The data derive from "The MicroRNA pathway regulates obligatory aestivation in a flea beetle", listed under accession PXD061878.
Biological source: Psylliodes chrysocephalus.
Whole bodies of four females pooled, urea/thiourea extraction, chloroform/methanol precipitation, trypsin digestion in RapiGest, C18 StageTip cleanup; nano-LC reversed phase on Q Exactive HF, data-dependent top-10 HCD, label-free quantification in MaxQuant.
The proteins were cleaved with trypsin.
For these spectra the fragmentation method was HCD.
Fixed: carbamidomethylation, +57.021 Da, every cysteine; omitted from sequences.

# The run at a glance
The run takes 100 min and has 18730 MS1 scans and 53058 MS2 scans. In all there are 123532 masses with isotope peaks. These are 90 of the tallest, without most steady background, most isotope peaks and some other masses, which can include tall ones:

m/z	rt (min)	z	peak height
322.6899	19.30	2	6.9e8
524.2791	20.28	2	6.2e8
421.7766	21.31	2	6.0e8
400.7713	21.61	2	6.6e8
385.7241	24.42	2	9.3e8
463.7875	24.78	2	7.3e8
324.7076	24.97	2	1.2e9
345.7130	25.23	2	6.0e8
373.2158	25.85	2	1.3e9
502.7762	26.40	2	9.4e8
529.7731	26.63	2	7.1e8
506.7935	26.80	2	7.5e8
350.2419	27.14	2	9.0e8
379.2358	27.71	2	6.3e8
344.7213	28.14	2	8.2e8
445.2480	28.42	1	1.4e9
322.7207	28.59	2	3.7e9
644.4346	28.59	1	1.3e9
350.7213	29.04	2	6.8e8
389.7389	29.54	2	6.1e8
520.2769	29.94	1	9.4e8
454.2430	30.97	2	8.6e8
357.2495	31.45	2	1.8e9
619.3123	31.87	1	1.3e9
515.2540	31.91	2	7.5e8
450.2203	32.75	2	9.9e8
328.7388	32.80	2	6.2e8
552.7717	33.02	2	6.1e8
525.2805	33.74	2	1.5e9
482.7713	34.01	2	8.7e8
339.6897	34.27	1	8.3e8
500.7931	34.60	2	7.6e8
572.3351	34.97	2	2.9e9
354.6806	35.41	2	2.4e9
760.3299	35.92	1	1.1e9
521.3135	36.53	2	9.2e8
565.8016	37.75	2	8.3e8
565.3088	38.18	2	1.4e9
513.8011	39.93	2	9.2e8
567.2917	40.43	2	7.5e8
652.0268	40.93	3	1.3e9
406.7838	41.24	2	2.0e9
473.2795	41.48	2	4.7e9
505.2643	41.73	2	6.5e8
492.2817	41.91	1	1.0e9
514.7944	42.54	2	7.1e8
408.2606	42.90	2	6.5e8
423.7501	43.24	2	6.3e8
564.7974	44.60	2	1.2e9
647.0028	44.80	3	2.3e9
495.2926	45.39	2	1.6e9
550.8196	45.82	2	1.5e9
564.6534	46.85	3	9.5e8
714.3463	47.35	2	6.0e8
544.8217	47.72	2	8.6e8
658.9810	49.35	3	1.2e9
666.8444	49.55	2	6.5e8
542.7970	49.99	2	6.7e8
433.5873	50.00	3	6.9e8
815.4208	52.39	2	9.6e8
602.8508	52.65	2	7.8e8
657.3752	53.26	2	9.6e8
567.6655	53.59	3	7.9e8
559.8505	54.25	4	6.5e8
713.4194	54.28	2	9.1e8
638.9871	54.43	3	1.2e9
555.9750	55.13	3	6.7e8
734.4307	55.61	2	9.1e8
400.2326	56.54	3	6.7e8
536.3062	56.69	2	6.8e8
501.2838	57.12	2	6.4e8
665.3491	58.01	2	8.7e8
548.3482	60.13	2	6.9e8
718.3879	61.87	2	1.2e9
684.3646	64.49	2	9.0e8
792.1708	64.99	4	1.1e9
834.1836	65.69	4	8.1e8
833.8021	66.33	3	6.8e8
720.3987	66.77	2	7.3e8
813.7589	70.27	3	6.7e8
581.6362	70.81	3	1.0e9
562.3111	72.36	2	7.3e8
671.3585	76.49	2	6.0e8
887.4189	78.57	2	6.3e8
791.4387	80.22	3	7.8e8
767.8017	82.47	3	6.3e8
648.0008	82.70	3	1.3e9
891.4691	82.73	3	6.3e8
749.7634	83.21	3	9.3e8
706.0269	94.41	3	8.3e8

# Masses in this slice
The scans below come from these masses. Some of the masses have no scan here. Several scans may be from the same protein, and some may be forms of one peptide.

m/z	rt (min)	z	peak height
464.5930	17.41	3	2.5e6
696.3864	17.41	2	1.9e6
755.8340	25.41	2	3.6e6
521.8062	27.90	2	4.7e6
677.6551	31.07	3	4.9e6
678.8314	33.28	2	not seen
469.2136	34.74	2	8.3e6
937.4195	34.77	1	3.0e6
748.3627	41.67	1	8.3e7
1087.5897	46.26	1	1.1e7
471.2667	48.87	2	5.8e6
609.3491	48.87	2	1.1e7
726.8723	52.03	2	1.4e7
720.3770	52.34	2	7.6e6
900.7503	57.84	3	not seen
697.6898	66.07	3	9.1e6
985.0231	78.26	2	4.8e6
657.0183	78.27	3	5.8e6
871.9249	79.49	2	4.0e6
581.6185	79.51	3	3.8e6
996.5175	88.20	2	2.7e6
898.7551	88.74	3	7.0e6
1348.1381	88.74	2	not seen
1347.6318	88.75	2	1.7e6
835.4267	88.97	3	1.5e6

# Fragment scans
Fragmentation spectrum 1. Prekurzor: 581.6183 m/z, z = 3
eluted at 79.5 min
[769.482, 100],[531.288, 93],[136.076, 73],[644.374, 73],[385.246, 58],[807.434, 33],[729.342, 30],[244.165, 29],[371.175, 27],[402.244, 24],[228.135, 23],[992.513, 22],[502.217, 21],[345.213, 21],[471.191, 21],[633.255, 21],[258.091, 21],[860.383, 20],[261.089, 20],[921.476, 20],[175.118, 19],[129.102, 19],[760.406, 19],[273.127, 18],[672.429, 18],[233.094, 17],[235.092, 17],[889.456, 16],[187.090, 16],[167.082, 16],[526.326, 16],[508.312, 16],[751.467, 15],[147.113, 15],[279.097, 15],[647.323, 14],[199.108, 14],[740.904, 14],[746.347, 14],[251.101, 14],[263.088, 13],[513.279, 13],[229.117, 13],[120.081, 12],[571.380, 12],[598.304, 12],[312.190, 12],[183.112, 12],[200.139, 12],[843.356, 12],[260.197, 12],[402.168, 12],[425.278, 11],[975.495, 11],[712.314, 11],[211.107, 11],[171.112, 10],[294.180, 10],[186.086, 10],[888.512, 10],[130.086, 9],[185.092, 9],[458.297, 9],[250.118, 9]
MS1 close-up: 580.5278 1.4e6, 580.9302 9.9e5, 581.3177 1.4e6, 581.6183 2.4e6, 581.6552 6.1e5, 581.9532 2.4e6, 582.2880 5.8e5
Peptide: EMIDYVANYLENIR
Match confidence: high, 99%
Protein: Aromatic-L-amino-acid decarboxylase (PSYICH_LOCUS8800, A0A9P0CVF9)
Fragment ions:
136.076  imm. Y
175.118  y1
233.094  a2
261.089  b2
402.244  y3
471.191  b4-H2O
513.279  y4-H2O
531.288  y4
644.374  y5
807.434  y6
921.476  y7
975.495  y8-NH3
992.513  y8
Probably mixed in: LNPCLMMIPTLLTPK, 3+, precursor 581.32. Ions: y1 147.113, b2 228.135, y2 244.165, y3 345.213, y4 458.297, y5 571.380, b5 598.304, y6 672.429, b6 729.342, y7 769.482, b7 860.383

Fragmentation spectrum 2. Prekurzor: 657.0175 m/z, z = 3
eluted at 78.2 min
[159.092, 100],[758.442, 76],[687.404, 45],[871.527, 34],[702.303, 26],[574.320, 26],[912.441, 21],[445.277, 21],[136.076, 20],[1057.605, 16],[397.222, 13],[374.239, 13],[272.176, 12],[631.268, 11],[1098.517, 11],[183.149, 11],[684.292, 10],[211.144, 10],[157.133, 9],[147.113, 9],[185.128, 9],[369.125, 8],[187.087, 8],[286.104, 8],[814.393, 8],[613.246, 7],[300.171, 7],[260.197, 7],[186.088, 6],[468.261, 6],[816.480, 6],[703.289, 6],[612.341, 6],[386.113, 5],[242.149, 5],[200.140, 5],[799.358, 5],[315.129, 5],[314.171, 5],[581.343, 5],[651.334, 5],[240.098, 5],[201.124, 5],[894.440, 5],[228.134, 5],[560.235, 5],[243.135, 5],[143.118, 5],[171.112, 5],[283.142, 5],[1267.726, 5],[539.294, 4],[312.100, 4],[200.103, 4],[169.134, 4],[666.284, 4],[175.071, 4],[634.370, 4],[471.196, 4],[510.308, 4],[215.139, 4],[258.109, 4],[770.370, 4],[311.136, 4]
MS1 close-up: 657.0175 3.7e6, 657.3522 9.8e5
Peptide: SSEQGAAAPLWLALEANLK
Match confidence: high, 99%
Protein: carbonyl reductase (NADPH) (PSYICH_LOCUS2274, A0A9P0G7H6)
Fragment ions:
147.113  y1
157.133  int. LA-CO
159.092  imm. W
175.071  b2
183.149  int. PL-CO
185.128  int. LA
186.088  int. QG
200.103  int. GAA
200.140  int. NL-CO
211.144  int. PL
215.139  int. LE-CO
228.134  int. NL
240.098  int. EQ-H2O
243.135  int. LE
258.109  int. EQ
260.197  y2
272.176  int. LW-CO
286.104  b3-H2O
300.171  int. LW
314.171  int. ALE
315.129  int. EQG
374.239  y3
397.222  int. PLW
445.277  y4
468.261  int. APLW
510.308  int. PLWL
560.235  b6
574.320  y5
581.343  int. PLWLA
631.268  b7
634.370  y11^2
684.292  b8-H2O
687.404  y6
702.303  b8
758.442  y7
799.358  b9
871.527  y8
894.440  b10-H2O
912.441  b10
1057.605  y9
1098.517  b11

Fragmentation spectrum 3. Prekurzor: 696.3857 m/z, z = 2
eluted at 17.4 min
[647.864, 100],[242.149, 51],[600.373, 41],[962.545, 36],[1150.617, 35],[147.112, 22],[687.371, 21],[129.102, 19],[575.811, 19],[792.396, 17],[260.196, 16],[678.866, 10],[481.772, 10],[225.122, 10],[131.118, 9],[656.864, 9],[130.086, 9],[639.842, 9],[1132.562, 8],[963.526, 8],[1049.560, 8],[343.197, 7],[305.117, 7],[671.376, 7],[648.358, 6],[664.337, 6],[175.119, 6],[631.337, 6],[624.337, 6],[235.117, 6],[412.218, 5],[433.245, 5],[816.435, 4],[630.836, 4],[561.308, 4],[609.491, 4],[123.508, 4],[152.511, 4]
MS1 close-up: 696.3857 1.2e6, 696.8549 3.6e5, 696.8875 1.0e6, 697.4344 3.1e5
Peptide: IQTSPHQPSGVIK
Match confidence: high, 99%
Protein: Endopolygalacturonase (PSYICH_LOCUS5988, A0A9P0GBQ8)
Fragment ions:
129.102  y1-H2O
130.086  y1-NH3
147.112  y1
225.122  b2-NH3
235.117  int. PH
242.149  b2
260.196  y2
343.197  b3
412.218  b4-H2O
433.245  y8^2
481.772  y9^2
575.811  y11^2
600.373  y6
630.836  y12-H2O^2
631.337  y12-H2O^2+i
639.842  y12^2
664.337  b6
687.371  p-H2O^2
792.396  b7
962.545  y9
1049.560  y10
1132.562  b11
1150.617  y11

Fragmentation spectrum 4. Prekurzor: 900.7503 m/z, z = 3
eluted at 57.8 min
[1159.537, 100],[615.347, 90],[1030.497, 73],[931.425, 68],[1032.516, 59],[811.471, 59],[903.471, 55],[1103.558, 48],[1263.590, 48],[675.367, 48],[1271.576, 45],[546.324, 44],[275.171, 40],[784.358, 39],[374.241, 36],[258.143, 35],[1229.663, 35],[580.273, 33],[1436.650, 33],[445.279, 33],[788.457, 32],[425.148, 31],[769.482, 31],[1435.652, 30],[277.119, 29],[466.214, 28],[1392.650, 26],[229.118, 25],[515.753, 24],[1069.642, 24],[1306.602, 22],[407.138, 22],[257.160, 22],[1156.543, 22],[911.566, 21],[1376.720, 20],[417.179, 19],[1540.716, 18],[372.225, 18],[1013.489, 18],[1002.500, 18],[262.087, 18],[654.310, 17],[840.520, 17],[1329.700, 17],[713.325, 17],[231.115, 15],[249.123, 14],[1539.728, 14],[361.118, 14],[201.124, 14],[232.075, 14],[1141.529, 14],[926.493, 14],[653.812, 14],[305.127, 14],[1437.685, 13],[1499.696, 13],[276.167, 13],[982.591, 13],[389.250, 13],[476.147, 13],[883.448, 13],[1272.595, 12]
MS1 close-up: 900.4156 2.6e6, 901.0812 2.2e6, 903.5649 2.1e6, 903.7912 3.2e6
Peptide: EGRPSGEAFVEFECAEDLETAVQK at M+2
Match confidence: high, 99%
Protein: RRM domain-containing protein (PSYICH_LOCUS14638, A0A9P0D8Q2)
Fragment ions:
201.124  int. VE-CO
229.118  int. VE
232.075  int. CA
249.123  int. EF-CO
257.160  y2-H2O
258.143  y2-NH3
275.171  y2
277.119  int. EF
361.118  int. ECA
374.241  y3
445.279  y4
466.214  b9^2
476.147  int. CAED
515.753  b10^2
546.324  y5
580.273  b11^2
653.812  b12^2
654.310  b12^2+i
675.367  y6
713.325  b7
784.358  b8
788.457  y7
903.471  y8
931.425  b9
1002.500  a10
1013.489  b10-NH3
1030.497  b10
1032.516  y9
1103.558  y10
1141.529  b11-H2O
1159.537  b11
1263.590  y11
1306.602  b12
1392.650  y12
1435.652  b13
1436.650  b13+i
1539.728  y13

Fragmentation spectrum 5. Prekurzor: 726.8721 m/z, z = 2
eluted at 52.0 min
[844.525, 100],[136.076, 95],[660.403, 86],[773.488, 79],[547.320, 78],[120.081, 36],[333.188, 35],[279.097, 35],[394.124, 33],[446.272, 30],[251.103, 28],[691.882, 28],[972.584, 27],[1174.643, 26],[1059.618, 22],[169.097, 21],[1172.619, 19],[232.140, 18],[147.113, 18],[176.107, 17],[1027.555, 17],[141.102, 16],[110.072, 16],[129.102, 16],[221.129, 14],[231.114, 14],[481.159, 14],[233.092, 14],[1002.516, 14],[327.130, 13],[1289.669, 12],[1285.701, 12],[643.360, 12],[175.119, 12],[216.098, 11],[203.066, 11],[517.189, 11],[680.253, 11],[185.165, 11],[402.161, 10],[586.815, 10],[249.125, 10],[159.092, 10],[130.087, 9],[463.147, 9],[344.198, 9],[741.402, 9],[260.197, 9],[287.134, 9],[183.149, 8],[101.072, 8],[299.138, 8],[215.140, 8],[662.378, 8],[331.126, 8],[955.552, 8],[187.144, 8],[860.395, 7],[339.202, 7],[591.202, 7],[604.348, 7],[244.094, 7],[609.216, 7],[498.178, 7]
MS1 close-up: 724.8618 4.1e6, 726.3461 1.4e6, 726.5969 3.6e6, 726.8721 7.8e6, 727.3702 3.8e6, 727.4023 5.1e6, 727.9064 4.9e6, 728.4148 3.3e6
Peptide: YDDSQALLTITGR
Match confidence: high, 99%
Protein: Endopolygalacturonase (PSYICH_LOCUS5988, A0A9P0GBQ8)
Fragment ions:
101.072  imm. Q
136.076  imm. Y
175.119  y1
187.144  int. LT-CO
203.066  int. DS
215.140  int. LT
216.098  int. SQ
232.140  y2
251.103  a2
279.097  b2
287.134  int. SQA
331.126  int. DSQ
333.188  y3
394.124  b3
402.161  int. DSQA
446.272  y4
463.147  b4-H2O
481.159  b4
547.320  y5
591.202  b5-H2O
609.216  b5
660.403  y6
680.253  b6
773.488  y7
844.525  y8
955.552  y9-NH3
972.584  y9
1059.618  y10
1174.643  y11
1289.669  y12
Probably mixed in: APLGLNFHASWLK, 2+, precursor 727.40. Ions: y1 147.113, b2 169.097, y2 260.197, b4 339.202, y5 604.348, y6 741.402, y8 1002.516, y10 1172.619, y11 1285.701

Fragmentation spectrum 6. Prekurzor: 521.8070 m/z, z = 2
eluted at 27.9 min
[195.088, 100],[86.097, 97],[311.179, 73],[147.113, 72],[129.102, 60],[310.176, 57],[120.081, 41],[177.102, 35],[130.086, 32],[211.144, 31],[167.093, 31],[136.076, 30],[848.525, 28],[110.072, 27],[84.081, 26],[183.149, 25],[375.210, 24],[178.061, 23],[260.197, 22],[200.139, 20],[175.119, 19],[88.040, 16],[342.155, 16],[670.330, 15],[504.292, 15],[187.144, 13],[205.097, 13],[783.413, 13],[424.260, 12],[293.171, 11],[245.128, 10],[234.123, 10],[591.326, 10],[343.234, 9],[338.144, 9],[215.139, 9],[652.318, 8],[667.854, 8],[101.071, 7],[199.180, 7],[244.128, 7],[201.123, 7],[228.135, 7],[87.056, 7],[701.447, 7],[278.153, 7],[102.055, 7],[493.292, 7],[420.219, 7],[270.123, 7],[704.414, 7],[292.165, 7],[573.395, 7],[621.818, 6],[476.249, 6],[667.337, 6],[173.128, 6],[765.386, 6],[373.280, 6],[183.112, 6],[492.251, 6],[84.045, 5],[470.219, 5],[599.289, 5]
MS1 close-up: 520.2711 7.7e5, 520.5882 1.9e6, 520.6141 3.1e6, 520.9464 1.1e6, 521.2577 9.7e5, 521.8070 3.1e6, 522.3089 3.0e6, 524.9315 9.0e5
Peptide: GHFQSLLIK
Match confidence: high, 99%
Protein: Endopolygalacturonase (PSYICH_LOCUS5988, A0A9P0GBQ8)
Fragment ions:
84.045  imm. Q-NH3
84.081  imm. K-NH3
86.097  imm. L/I
101.071  imm. Q
110.072  imm. H
120.081  imm. F
129.102  y1-H2O
130.086  y1-NH3
147.113  y1
167.093  a2
173.128  int. SL-CO
183.112  int. SL-H2O
195.088  b2
201.123  int. SL
260.197  y2
270.123  b5-H2O^2
342.155  b3
373.280  y3
470.219  b4
476.249  int. FQSL
493.292  y8^2
573.395  y5
652.318  b6-H2O
670.330  b6
701.447  y6
783.413  b7
848.525  y7

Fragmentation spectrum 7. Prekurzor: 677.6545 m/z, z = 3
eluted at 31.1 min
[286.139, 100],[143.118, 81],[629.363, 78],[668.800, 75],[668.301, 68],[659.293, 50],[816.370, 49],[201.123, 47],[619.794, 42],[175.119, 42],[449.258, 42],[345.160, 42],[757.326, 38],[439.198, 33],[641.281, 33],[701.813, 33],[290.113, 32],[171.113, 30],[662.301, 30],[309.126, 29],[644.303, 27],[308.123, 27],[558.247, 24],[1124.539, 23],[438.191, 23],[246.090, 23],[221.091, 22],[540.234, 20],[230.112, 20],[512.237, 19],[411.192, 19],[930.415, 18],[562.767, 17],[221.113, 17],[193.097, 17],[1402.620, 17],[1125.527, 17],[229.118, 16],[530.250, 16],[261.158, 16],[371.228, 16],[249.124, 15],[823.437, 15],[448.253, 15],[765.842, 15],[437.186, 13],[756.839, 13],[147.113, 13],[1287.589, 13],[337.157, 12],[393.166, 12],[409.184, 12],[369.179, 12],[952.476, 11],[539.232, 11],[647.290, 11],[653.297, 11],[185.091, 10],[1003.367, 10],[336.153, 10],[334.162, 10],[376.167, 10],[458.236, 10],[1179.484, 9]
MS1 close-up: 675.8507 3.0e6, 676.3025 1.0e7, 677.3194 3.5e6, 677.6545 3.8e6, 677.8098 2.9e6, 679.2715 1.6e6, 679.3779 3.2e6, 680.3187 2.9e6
Peptide: GIDITQDYGDEGHPASNIK at M+1
Match confidence: high, 99%
Protein: Endopolygalacturonase (PSYICH_LOCUS5988, A0A9P0GBQ8)
Fragment ions:
143.118  a2
147.113  y1
171.113  b2
286.139  b3
562.767  y11^2
629.363  y6
644.303  y12^2
701.813  y13^2
756.839  y14-H2O^2
757.326  y14-NH3^2
765.842  y14^2
816.370  y15^2
823.437  y8
930.415  y17^2
952.476  y9
1124.539  y11
1287.589  y12
1402.620  y13

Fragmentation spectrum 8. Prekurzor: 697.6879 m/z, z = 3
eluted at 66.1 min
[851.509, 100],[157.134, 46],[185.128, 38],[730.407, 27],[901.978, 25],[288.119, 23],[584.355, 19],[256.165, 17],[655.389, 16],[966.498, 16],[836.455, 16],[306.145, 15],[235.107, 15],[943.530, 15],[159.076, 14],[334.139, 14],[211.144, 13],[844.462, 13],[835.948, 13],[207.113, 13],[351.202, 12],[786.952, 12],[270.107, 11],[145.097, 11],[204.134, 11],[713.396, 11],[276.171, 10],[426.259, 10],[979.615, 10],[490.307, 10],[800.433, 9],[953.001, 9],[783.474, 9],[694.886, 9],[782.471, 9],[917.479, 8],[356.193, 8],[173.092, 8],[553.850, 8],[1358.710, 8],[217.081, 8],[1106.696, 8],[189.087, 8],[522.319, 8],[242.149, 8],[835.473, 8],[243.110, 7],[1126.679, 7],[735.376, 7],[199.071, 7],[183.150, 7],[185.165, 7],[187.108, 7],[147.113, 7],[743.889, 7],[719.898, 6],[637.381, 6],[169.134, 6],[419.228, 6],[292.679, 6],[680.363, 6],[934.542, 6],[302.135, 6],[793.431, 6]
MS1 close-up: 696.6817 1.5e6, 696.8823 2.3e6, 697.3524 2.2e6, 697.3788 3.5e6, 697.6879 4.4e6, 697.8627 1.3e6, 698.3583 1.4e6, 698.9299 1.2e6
Peptide: ASEDDIADFFKPVAPVNVR at M+1
Match confidence: high, 99%
Protein: RRM domain-containing protein (PSYICH_LOCUS14638, A0A9P0D8Q2)
Fragment ions:
157.134  int. IA-CO
159.076  b2
185.128  int. IA
189.087  int. SE-CO
199.071  int. SE-H2O
217.081  int. SE
270.107  b3-H2O
276.171  int. FK
288.119  b3
292.679  y5^2
334.139  int. ADF
426.259  y8^2
490.307  y9^2
584.355  y5
637.381  y11^2
655.389  y6
694.886  y12^2
730.407  y13^2
786.952  y14^2
835.948  y15-NH3^2
836.455  y15-NH3^2+i
844.462  y15^2
851.509  y8
901.978  y16^2
966.498  y17^2
979.615  y9
1126.679  y10

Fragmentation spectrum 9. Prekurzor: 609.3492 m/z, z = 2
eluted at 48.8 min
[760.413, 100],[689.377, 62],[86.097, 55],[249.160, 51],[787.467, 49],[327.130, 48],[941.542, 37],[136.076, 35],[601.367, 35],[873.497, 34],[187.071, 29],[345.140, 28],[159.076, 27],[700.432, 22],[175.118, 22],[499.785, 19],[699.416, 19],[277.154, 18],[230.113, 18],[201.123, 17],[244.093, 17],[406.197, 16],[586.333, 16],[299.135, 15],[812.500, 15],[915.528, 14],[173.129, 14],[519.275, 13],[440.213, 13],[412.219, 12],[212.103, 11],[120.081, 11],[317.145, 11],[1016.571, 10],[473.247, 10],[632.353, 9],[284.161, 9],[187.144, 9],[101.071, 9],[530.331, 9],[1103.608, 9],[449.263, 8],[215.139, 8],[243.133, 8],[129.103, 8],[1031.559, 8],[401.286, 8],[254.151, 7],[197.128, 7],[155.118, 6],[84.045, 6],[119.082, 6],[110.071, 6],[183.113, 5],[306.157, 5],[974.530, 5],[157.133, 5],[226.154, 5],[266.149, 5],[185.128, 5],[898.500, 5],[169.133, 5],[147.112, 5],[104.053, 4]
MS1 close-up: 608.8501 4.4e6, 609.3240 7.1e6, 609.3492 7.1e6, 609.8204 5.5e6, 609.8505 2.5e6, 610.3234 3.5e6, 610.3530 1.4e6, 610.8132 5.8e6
Peptide: YIEIILNSPR
Match confidence: fairly high, 95%
Protein: Cytochrome P450 (PSYICH_LOCUS8192, A0A9P0GBV5)
Fragment ions:
84.045  imm. E-H2O
86.097  imm. L/I
136.076  imm. Y
175.118  y1
249.160  a2
277.154  b2
299.135  int. NSP
406.197  b3
412.219  int. LNSP
473.247  y4
519.275  b4
586.333  y5
699.416  y6
812.500  y7
941.542  y8
Probably mixed in: LSTQSVAELLR, 2+, precursor 608.85. Ions: b2 201.123, y3 401.286, y4 530.331, y5 601.367, y6 700.432, y7 787.467, y8 915.528, y9 1016.571, y10 1103.608

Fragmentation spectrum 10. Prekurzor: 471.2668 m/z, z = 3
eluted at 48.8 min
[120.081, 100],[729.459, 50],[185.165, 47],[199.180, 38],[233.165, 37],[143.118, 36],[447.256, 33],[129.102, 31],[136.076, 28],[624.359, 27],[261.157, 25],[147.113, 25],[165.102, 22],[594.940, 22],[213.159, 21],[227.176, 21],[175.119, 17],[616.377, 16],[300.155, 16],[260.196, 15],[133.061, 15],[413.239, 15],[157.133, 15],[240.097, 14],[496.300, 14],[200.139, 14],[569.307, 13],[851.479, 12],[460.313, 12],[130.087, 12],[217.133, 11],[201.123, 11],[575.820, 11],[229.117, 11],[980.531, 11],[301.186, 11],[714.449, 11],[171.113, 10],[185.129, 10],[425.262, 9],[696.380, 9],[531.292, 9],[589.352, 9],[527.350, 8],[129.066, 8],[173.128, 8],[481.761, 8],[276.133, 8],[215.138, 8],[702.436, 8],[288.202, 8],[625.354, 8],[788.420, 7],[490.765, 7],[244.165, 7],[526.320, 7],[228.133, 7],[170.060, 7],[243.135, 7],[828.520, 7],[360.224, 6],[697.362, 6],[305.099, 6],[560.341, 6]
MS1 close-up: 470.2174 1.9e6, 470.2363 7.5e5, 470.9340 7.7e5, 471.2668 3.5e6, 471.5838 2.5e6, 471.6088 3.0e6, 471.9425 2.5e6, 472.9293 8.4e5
Peptide: LFGIENIQAHIR at M+1
Match confidence: high, 99%
Protein: Aromatic-L-amino-acid decarboxylase (PSYICH_LOCUS8800, A0A9P0CVF9)
Fragment ions:
120.081  imm. F
175.119  y1
233.165  a2
261.157  b2
288.202  y2
300.155  int. GIE
425.262  y3
481.761  y8-H2O^2
490.765  y8^2
496.300  y4
575.820  y10^2
624.359  y5
851.479  y7
980.531  y8

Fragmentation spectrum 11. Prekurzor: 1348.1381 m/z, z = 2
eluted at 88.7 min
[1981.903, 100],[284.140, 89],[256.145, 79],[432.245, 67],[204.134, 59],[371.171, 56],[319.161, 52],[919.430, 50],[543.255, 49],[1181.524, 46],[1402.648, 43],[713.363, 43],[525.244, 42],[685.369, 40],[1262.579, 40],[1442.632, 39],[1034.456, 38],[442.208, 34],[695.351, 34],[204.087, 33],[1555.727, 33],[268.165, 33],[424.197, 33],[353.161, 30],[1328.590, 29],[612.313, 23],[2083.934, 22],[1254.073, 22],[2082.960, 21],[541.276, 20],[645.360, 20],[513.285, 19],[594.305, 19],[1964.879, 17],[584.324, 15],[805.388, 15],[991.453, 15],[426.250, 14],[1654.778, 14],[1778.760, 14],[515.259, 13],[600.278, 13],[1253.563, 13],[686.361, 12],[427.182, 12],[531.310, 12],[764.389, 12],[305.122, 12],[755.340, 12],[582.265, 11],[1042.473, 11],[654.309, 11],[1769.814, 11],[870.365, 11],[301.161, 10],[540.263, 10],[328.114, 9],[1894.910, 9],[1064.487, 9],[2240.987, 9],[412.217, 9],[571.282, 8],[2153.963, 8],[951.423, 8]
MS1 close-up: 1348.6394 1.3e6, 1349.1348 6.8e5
Peptide: GLPWSATPDDVLNFFDNCNVLDGK at M+1
Match confidence: fairly high, 90%
Protein: RRM domain-containing protein (PSYICH_LOCUS14638, A0A9P0D8Q2)
Fragment ions:
204.134  y2
256.145  int. PW-CO
268.165  b3
284.140  int. PW
319.161  y3
328.114  int. PDD
353.161  int. PWS-H2O
371.171  int. PWS
427.182  int. PDDV
432.245  y4
442.208  int. PWSA
513.285  a5
531.310  y5
540.263  int. PDDVL
541.276  b5
543.255  int. PWSAT
594.305  b6-H2O
612.313  b6
645.360  y6
654.309  int. PDDVLN
685.369  a7
695.351  b7-H2O
713.363  b7
805.388  y7
919.430  y8
991.453  y17^2
1034.456  y9
1181.524  y10
1253.563  y22-H2O^2
1254.073  y22-NH3^2
1262.579  y22^2
1328.590  y11
1442.632  y12
1555.727  y13
1654.778  y14
1769.814  y15
1964.879  y17-NH3
1981.903  y17
2082.960  y18
2153.963  y19
2240.987  y20

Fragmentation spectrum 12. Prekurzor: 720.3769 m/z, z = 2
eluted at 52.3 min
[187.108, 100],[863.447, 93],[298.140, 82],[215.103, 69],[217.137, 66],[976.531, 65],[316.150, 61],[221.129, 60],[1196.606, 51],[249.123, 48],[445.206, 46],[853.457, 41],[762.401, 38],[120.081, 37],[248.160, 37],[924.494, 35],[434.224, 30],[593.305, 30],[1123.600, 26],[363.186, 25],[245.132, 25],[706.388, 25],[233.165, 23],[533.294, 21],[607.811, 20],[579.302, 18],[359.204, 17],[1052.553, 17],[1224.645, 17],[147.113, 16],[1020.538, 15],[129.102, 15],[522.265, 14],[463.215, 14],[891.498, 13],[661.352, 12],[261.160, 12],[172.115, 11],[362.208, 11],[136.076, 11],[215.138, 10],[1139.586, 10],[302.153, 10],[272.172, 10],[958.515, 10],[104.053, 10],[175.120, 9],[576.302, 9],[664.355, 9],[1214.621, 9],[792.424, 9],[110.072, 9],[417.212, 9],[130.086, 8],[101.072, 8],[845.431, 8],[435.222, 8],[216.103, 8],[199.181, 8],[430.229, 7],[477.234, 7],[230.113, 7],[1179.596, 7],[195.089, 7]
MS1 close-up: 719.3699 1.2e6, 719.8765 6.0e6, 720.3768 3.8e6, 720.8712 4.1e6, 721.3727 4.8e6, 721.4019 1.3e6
Peptide: DVTFLTTQVADTK at M+1
Match confidence: high, 99%
Protein: Endopolygalacturonase (PSYICH_LOCUS5988, A0A9P0GBQ8)
Fragment ions:
101.072  imm. Q
120.081  imm. F
129.102  y1-H2O
130.086  y1-NH3
147.113  y1
187.108  a2
215.103  b2
215.138  int. LT
221.129  int. TF-CO
230.113  int. TQ
233.165  int. FL-CO
248.160  y2
249.123  int. TF
261.160  int. FL
298.140  b3-H2O
316.150  b3
362.208  int. TFL
363.186  y3
430.229  int. TTQV
434.224  y4
435.222  a4
445.206  b4-H2O
463.215  b4
533.294  y5
576.302  b5
661.352  y6
762.401  y7
845.431  y8-H2O
863.447  y8
958.515  y9-H2O
976.531  y9
1123.600  y10
1224.645  y11

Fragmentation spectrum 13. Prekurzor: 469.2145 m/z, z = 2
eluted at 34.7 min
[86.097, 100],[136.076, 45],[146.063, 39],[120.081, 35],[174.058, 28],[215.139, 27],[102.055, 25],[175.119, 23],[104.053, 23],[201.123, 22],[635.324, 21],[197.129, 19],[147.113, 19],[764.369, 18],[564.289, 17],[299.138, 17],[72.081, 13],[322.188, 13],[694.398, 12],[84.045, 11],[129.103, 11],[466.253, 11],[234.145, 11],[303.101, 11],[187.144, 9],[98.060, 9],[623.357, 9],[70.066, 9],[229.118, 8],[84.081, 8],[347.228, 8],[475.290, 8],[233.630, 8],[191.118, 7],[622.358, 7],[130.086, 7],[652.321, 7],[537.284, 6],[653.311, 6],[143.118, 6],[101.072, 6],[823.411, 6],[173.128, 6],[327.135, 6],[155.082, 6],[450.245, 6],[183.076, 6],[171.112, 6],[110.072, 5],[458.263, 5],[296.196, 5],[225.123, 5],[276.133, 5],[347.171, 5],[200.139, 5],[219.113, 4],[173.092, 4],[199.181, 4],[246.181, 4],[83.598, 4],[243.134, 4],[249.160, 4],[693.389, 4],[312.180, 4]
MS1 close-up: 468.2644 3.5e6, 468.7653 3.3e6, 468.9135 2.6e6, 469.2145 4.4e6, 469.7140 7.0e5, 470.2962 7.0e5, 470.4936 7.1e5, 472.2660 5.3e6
Peptide: (ac)-MEANQFR
Match confidence: high, 99%
Protein: Aromatic-L-amino-acid decarboxylase (PSYICH_LOCUS8800, A0A9P0CVF9)
Fragment ions:
84.045  imm. E-H2O
101.072  imm. Q
102.055  imm. E
104.053  imm. M
120.081  imm. F
146.063  a1
174.058  b1
175.119  y1
303.101  b2
322.188  y2
450.245  y3
564.289  y4
635.324  y5
764.369  y6

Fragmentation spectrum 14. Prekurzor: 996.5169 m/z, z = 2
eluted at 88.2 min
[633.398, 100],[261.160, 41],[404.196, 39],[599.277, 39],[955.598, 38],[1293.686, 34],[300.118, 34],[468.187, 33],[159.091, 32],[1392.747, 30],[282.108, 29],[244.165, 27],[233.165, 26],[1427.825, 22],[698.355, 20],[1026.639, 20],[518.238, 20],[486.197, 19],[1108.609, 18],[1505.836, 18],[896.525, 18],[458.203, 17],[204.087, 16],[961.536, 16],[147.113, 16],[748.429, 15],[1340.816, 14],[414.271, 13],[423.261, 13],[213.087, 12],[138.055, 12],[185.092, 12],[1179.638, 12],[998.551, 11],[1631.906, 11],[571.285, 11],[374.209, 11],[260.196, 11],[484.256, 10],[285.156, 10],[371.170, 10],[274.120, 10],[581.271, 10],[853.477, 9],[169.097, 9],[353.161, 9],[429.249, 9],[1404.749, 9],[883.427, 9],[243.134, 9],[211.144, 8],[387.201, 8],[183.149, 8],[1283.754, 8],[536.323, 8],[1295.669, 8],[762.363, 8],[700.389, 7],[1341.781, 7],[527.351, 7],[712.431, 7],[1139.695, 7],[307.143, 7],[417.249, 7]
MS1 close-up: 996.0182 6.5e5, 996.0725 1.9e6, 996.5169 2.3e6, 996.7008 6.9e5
Peptide: DPSWLVNAFNVDPLYLK at M+1
Match confidence: high, 99%
Protein: Aromatic-L-amino-acid decarboxylase (PSYICH_LOCUS8800, A0A9P0CVF9)
Fragment ions:
147.113  y1
159.091  imm. W
183.149  int. PL-CO
185.092  a2
211.144  int. PL
213.087  b2
260.196  y2
274.120  int. SW
282.108  b3-H2O
285.156  int. VNA
300.118  b3
353.161  int. PSW-H2O
371.170  int. PSW
374.209  int. PLY
387.201  int. SWL
423.261  y3
458.203  a4
468.187  b4-H2O
484.256  int. PSWL
486.197  b4
571.285  a5
581.271  b5-H2O
599.277  b5
633.398  y5
698.355  b6
748.429  y6
883.427  b8
961.536  y8
1108.609  y9
1179.638  y10
1293.686  y11
1392.747  y12
1505.836  y13

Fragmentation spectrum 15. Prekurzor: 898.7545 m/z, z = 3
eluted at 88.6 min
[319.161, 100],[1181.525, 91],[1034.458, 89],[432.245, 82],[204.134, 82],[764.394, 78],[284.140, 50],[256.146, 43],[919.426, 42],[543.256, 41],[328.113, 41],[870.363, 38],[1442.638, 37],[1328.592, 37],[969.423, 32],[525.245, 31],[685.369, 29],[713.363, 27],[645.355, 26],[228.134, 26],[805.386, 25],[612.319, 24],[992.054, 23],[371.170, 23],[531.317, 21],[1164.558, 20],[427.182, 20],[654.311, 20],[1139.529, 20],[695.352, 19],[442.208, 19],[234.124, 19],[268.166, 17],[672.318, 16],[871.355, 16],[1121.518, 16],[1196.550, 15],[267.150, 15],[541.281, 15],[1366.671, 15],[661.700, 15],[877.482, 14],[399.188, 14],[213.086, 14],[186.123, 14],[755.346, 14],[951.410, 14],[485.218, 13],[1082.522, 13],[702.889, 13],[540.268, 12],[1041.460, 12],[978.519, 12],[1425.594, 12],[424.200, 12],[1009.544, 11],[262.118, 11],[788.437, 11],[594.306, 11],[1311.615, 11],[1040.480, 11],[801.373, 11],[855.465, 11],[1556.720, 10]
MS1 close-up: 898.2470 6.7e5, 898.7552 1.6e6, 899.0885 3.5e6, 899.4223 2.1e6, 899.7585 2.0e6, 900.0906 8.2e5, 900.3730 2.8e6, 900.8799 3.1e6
Peptide: GLPWSATPDDVLNFFDNCNVLDGK
Match confidence: high, 99%
Protein: RRM domain-containing protein (PSYICH_LOCUS14638, A0A9P0D8Q2)
Fragment ions:
186.123  y2-H2O
204.134  y2
213.086  int. PD
228.134  int. LN
234.124  int. NF-CO
256.146  int. PW-CO
262.118  int. NF
268.166  b3
284.140  int. PW
319.161  y3
328.113  int. PDD
371.170  int. PWS
427.182  int. PDDV
432.245  y4
442.208  int. PWSA
531.317  y5
540.268  int. PDDVL
541.281  b5
543.256  int. PWSAT
594.306  b6-H2O
612.319  b6
645.355  y6
654.311  int. PDDVLN
685.369  a7
695.352  b7-H2O
713.363  b7
805.386  y7
919.426  y8
1034.458  y9
1040.480  b10
1121.518  b11-H2O
1139.529  b11
1181.525  y10
1328.592  y11
1366.671  b13
1425.594  y12-NH3
1442.638  y12

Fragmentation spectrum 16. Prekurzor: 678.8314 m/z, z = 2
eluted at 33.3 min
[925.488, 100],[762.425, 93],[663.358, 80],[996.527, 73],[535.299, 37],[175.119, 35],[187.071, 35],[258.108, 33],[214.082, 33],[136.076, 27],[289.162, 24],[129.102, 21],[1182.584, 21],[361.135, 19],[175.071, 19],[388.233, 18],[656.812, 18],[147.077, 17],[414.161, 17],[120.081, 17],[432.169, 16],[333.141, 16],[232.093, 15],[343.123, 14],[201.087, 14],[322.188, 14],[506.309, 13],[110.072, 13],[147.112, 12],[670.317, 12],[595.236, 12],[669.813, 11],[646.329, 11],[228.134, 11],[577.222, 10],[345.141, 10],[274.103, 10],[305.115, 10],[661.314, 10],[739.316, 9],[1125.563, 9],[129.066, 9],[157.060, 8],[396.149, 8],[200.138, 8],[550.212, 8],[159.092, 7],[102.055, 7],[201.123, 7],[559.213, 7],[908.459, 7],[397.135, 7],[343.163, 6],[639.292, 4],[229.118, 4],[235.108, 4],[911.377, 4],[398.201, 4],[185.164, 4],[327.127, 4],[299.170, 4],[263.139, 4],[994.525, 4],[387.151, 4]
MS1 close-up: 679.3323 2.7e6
Peptide: SSGEAYVQFVNR
Match confidence: high, 99%
Protein: RRM domain-containing protein (PSYICH_LOCUS14638, A0A9P0D8Q2)
Fragment ions:
102.055  imm. E
120.081  imm. F
136.076  imm. Y
147.077  a2
157.060  b2-H2O
175.071  b2
175.119  y1
187.071  int. GE
200.138  int. VQ-CO
201.087  int. EA
214.082  b3-H2O
228.134  int. VQ
232.093  b3
235.108  int. AY
258.108  int. GEA
263.139  int. YV
274.103  int. SGE
289.162  y2
333.141  a4
343.123  b4-H2O
345.141  int. SGEA
361.135  b4
388.233  y3
414.161  b5-H2O
432.169  b5
535.299  y4
577.222  b6-H2O
595.236  b6
646.329  y5-NH3
663.358  y5
670.317  p-NH3^2
762.425  y6
908.459  y7-NH3
925.488  y7
996.527  y8
1125.563  y9
1182.584  y10

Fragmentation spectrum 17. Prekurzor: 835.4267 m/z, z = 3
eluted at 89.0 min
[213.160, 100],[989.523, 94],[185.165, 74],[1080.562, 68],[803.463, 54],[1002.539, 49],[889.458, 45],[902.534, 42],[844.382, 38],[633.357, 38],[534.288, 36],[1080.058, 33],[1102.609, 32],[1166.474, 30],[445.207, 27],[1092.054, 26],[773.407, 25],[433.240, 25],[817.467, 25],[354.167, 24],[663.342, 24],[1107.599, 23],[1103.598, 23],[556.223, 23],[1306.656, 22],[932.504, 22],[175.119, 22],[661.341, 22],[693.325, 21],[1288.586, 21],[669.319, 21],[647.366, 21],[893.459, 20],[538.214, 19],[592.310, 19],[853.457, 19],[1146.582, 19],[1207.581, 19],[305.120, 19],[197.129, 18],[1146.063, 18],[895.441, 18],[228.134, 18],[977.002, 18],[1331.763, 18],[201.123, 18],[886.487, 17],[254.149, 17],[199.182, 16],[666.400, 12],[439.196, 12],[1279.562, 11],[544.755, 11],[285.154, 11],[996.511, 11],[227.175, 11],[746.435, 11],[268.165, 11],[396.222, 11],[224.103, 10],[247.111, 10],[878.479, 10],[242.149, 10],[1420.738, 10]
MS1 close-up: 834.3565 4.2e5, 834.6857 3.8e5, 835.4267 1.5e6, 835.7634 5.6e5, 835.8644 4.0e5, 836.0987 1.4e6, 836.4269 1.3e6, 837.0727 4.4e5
Peptide: QFYIYEPFAEILGDGLLTTNAK at M+1
Match confidence: fairly high, 90%
Protein: Cytochrome P450 (PSYICH_LOCUS8192, A0A9P0GBV5)
Fragment ions:
201.123  y2-NH3
433.240  y4
439.196  b3
445.207  int. EPFA
534.288  y5
647.366  y6
773.407  y15-NH3^2
817.467  y8
844.382  b6
932.504  y9
989.523  y10
1102.609  y11
1288.586  b10

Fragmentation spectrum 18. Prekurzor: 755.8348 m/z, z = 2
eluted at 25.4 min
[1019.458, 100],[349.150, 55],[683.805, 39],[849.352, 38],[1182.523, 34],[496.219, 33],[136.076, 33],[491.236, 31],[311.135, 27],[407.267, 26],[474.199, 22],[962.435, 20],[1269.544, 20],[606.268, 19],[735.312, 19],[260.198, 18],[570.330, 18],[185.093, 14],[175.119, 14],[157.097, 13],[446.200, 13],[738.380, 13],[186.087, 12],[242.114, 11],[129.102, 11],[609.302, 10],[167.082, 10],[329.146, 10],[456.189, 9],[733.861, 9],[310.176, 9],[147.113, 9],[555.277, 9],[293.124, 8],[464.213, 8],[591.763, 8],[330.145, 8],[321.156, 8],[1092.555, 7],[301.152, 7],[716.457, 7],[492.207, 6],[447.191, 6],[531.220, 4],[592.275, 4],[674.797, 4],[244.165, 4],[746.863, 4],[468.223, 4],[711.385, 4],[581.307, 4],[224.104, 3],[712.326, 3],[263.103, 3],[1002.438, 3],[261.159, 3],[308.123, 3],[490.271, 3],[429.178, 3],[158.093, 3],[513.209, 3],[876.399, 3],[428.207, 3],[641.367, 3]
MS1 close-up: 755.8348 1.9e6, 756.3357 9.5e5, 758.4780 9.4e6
Peptide: SGPSYGLNEDGCVR
Match confidence: high, 99%
Protein: RRM domain-containing protein (PSYICH_LOCUS14638, A0A9P0D8Q2)
Fragment ions:
136.076  imm. Y
157.097  int. PS-CO
158.093  y1-NH3
167.082  int. PS-H2O
175.119  y1
185.093  int. PS
224.104  b3-H2O
242.114  b3
301.152  a4
308.123  int. SYG
311.135  b4-H2O
329.146  b4
464.213  a5
474.199  b5-H2O
491.236  y4
492.207  b5
531.220  b6-H2O
591.763  y10^2
606.268  y5
674.797  y12-H2O^2
683.805  y12^2
712.326  y13^2
735.312  y6
849.352  y7
962.435  y8
1002.438  y9-NH3
1019.458  y9
1182.523  y10
1269.544  y11

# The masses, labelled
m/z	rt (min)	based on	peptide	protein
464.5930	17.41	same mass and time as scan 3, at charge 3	IQTSPHQPSGVIK	Endopolygalacturonase (A0A9P0GBQ8)
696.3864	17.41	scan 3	IQTSPHQPSGVIK	Endopolygalacturonase (A0A9P0GBQ8)
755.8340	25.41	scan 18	SGPSYGLNEDGCVR	RRM domain-containing protein (A0A9P0D8Q2)
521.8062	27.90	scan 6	GHFQSLLIK	Endopolygalacturonase (A0A9P0GBQ8)
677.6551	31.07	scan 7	GIDITQDYGDEGHPASNIK at M+1	Endopolygalacturonase (A0A9P0GBQ8)
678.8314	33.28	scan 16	SSGEAYVQFVNR	RRM domain-containing protein (A0A9P0D8Q2)
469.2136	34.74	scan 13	(ac)-MEANQFR	Aromatic-L-amino-acid decarboxylase (A0A9P0CVF9)
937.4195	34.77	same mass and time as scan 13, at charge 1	(ac)-MEANQFR	Aromatic-L-amino-acid decarboxylase (A0A9P0CVF9)
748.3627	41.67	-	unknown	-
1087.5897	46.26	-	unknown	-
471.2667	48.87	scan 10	LFGIENIQAHIR at M+1	Aromatic-L-amino-acid decarboxylase (A0A9P0CVF9)
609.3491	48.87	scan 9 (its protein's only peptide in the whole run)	YIEIILNSPR	Cytochrome P450 (A0A9P0GBV5) (rests on one peptide)
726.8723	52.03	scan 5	YDDSQALLTITGR	Endopolygalacturonase (A0A9P0GBQ8)
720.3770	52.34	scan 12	DVTFLTTQVADTK at M+1	Endopolygalacturonase (A0A9P0GBQ8)
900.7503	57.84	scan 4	EGRPSGEAFVEFECAEDLETAVQK at M+2	RRM domain-containing protein (A0A9P0D8Q2)
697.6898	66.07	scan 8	ASEDDIADFFKPVAPVNVR at M+1	RRM domain-containing protein (A0A9P0D8Q2)
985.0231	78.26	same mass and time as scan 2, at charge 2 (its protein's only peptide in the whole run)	SSEQGAAAPLWLALEANLK	carbonyl reductase (NADPH) (A0A9P0G7H6) (rests on one peptide)
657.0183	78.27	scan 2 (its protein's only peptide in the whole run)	SSEQGAAAPLWLALEANLK	carbonyl reductase (NADPH) (A0A9P0G7H6) (rests on one peptide)
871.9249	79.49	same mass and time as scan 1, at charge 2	EMIDYVANYLENIR	Aromatic-L-amino-acid decarboxylase (A0A9P0CVF9)
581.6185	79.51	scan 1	EMIDYVANYLENIR	Aromatic-L-amino-acid decarboxylase (A0A9P0CVF9)
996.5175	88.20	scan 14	DPSWLVNAFNVDPLYLK at M+1	Aromatic-L-amino-acid decarboxylase (A0A9P0CVF9)
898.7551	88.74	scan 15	GLPWSATPDDVLNFFDNCNVLDGK	RRM domain-containing protein (A0A9P0D8Q2)
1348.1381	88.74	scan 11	GLPWSATPDDVLNFFDNCNVLDGK at M+1	RRM domain-containing protein (A0A9P0D8Q2)
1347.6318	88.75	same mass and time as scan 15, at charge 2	GLPWSATPDDVLNFFDNCNVLDGK	RRM domain-containing protein (A0A9P0D8Q2)
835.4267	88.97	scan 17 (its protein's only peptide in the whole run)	QFYIYEPFAEILGDGLLTTNAK at M+1	Cytochrome P450 (A0A9P0GBV5) (rests on one peptide)

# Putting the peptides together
- Scans 1, 10, 13 and 14: 4 peptides of Aromatic-L-amino-acid decarboxylase (PSYICH_LOCUS8800, A0A9P0CVF9). These scans cover residues 1-7, 12-25, 318-334 and 366-377 of its 477 residues.
- Scans 3, 5, 6, 7 and 12: 5 peptides of Endopolygalacturonase (PSYICH_LOCUS5988, A0A9P0GBQ8). These scans cover residues 95-107, 150-158, 271-296 and 299-317 of its 376 residues.
- Scans 4, 8, 11, 15, 16 and 18: 5 peptides of RRM domain-containing protein (PSYICH_LOCUS14638, A0A9P0D8Q2). These scans cover residues 18-41, 51-74, 101-114, 151-162 and 303-321 of its 384 residues.
- Scans 9 and 17: 2 peptides of Cytochrome P450 (PSYICH_LOCUS8192, A0A9P0GBV5). These scans cover residues 119-128 and 133-154 of its 527 residues.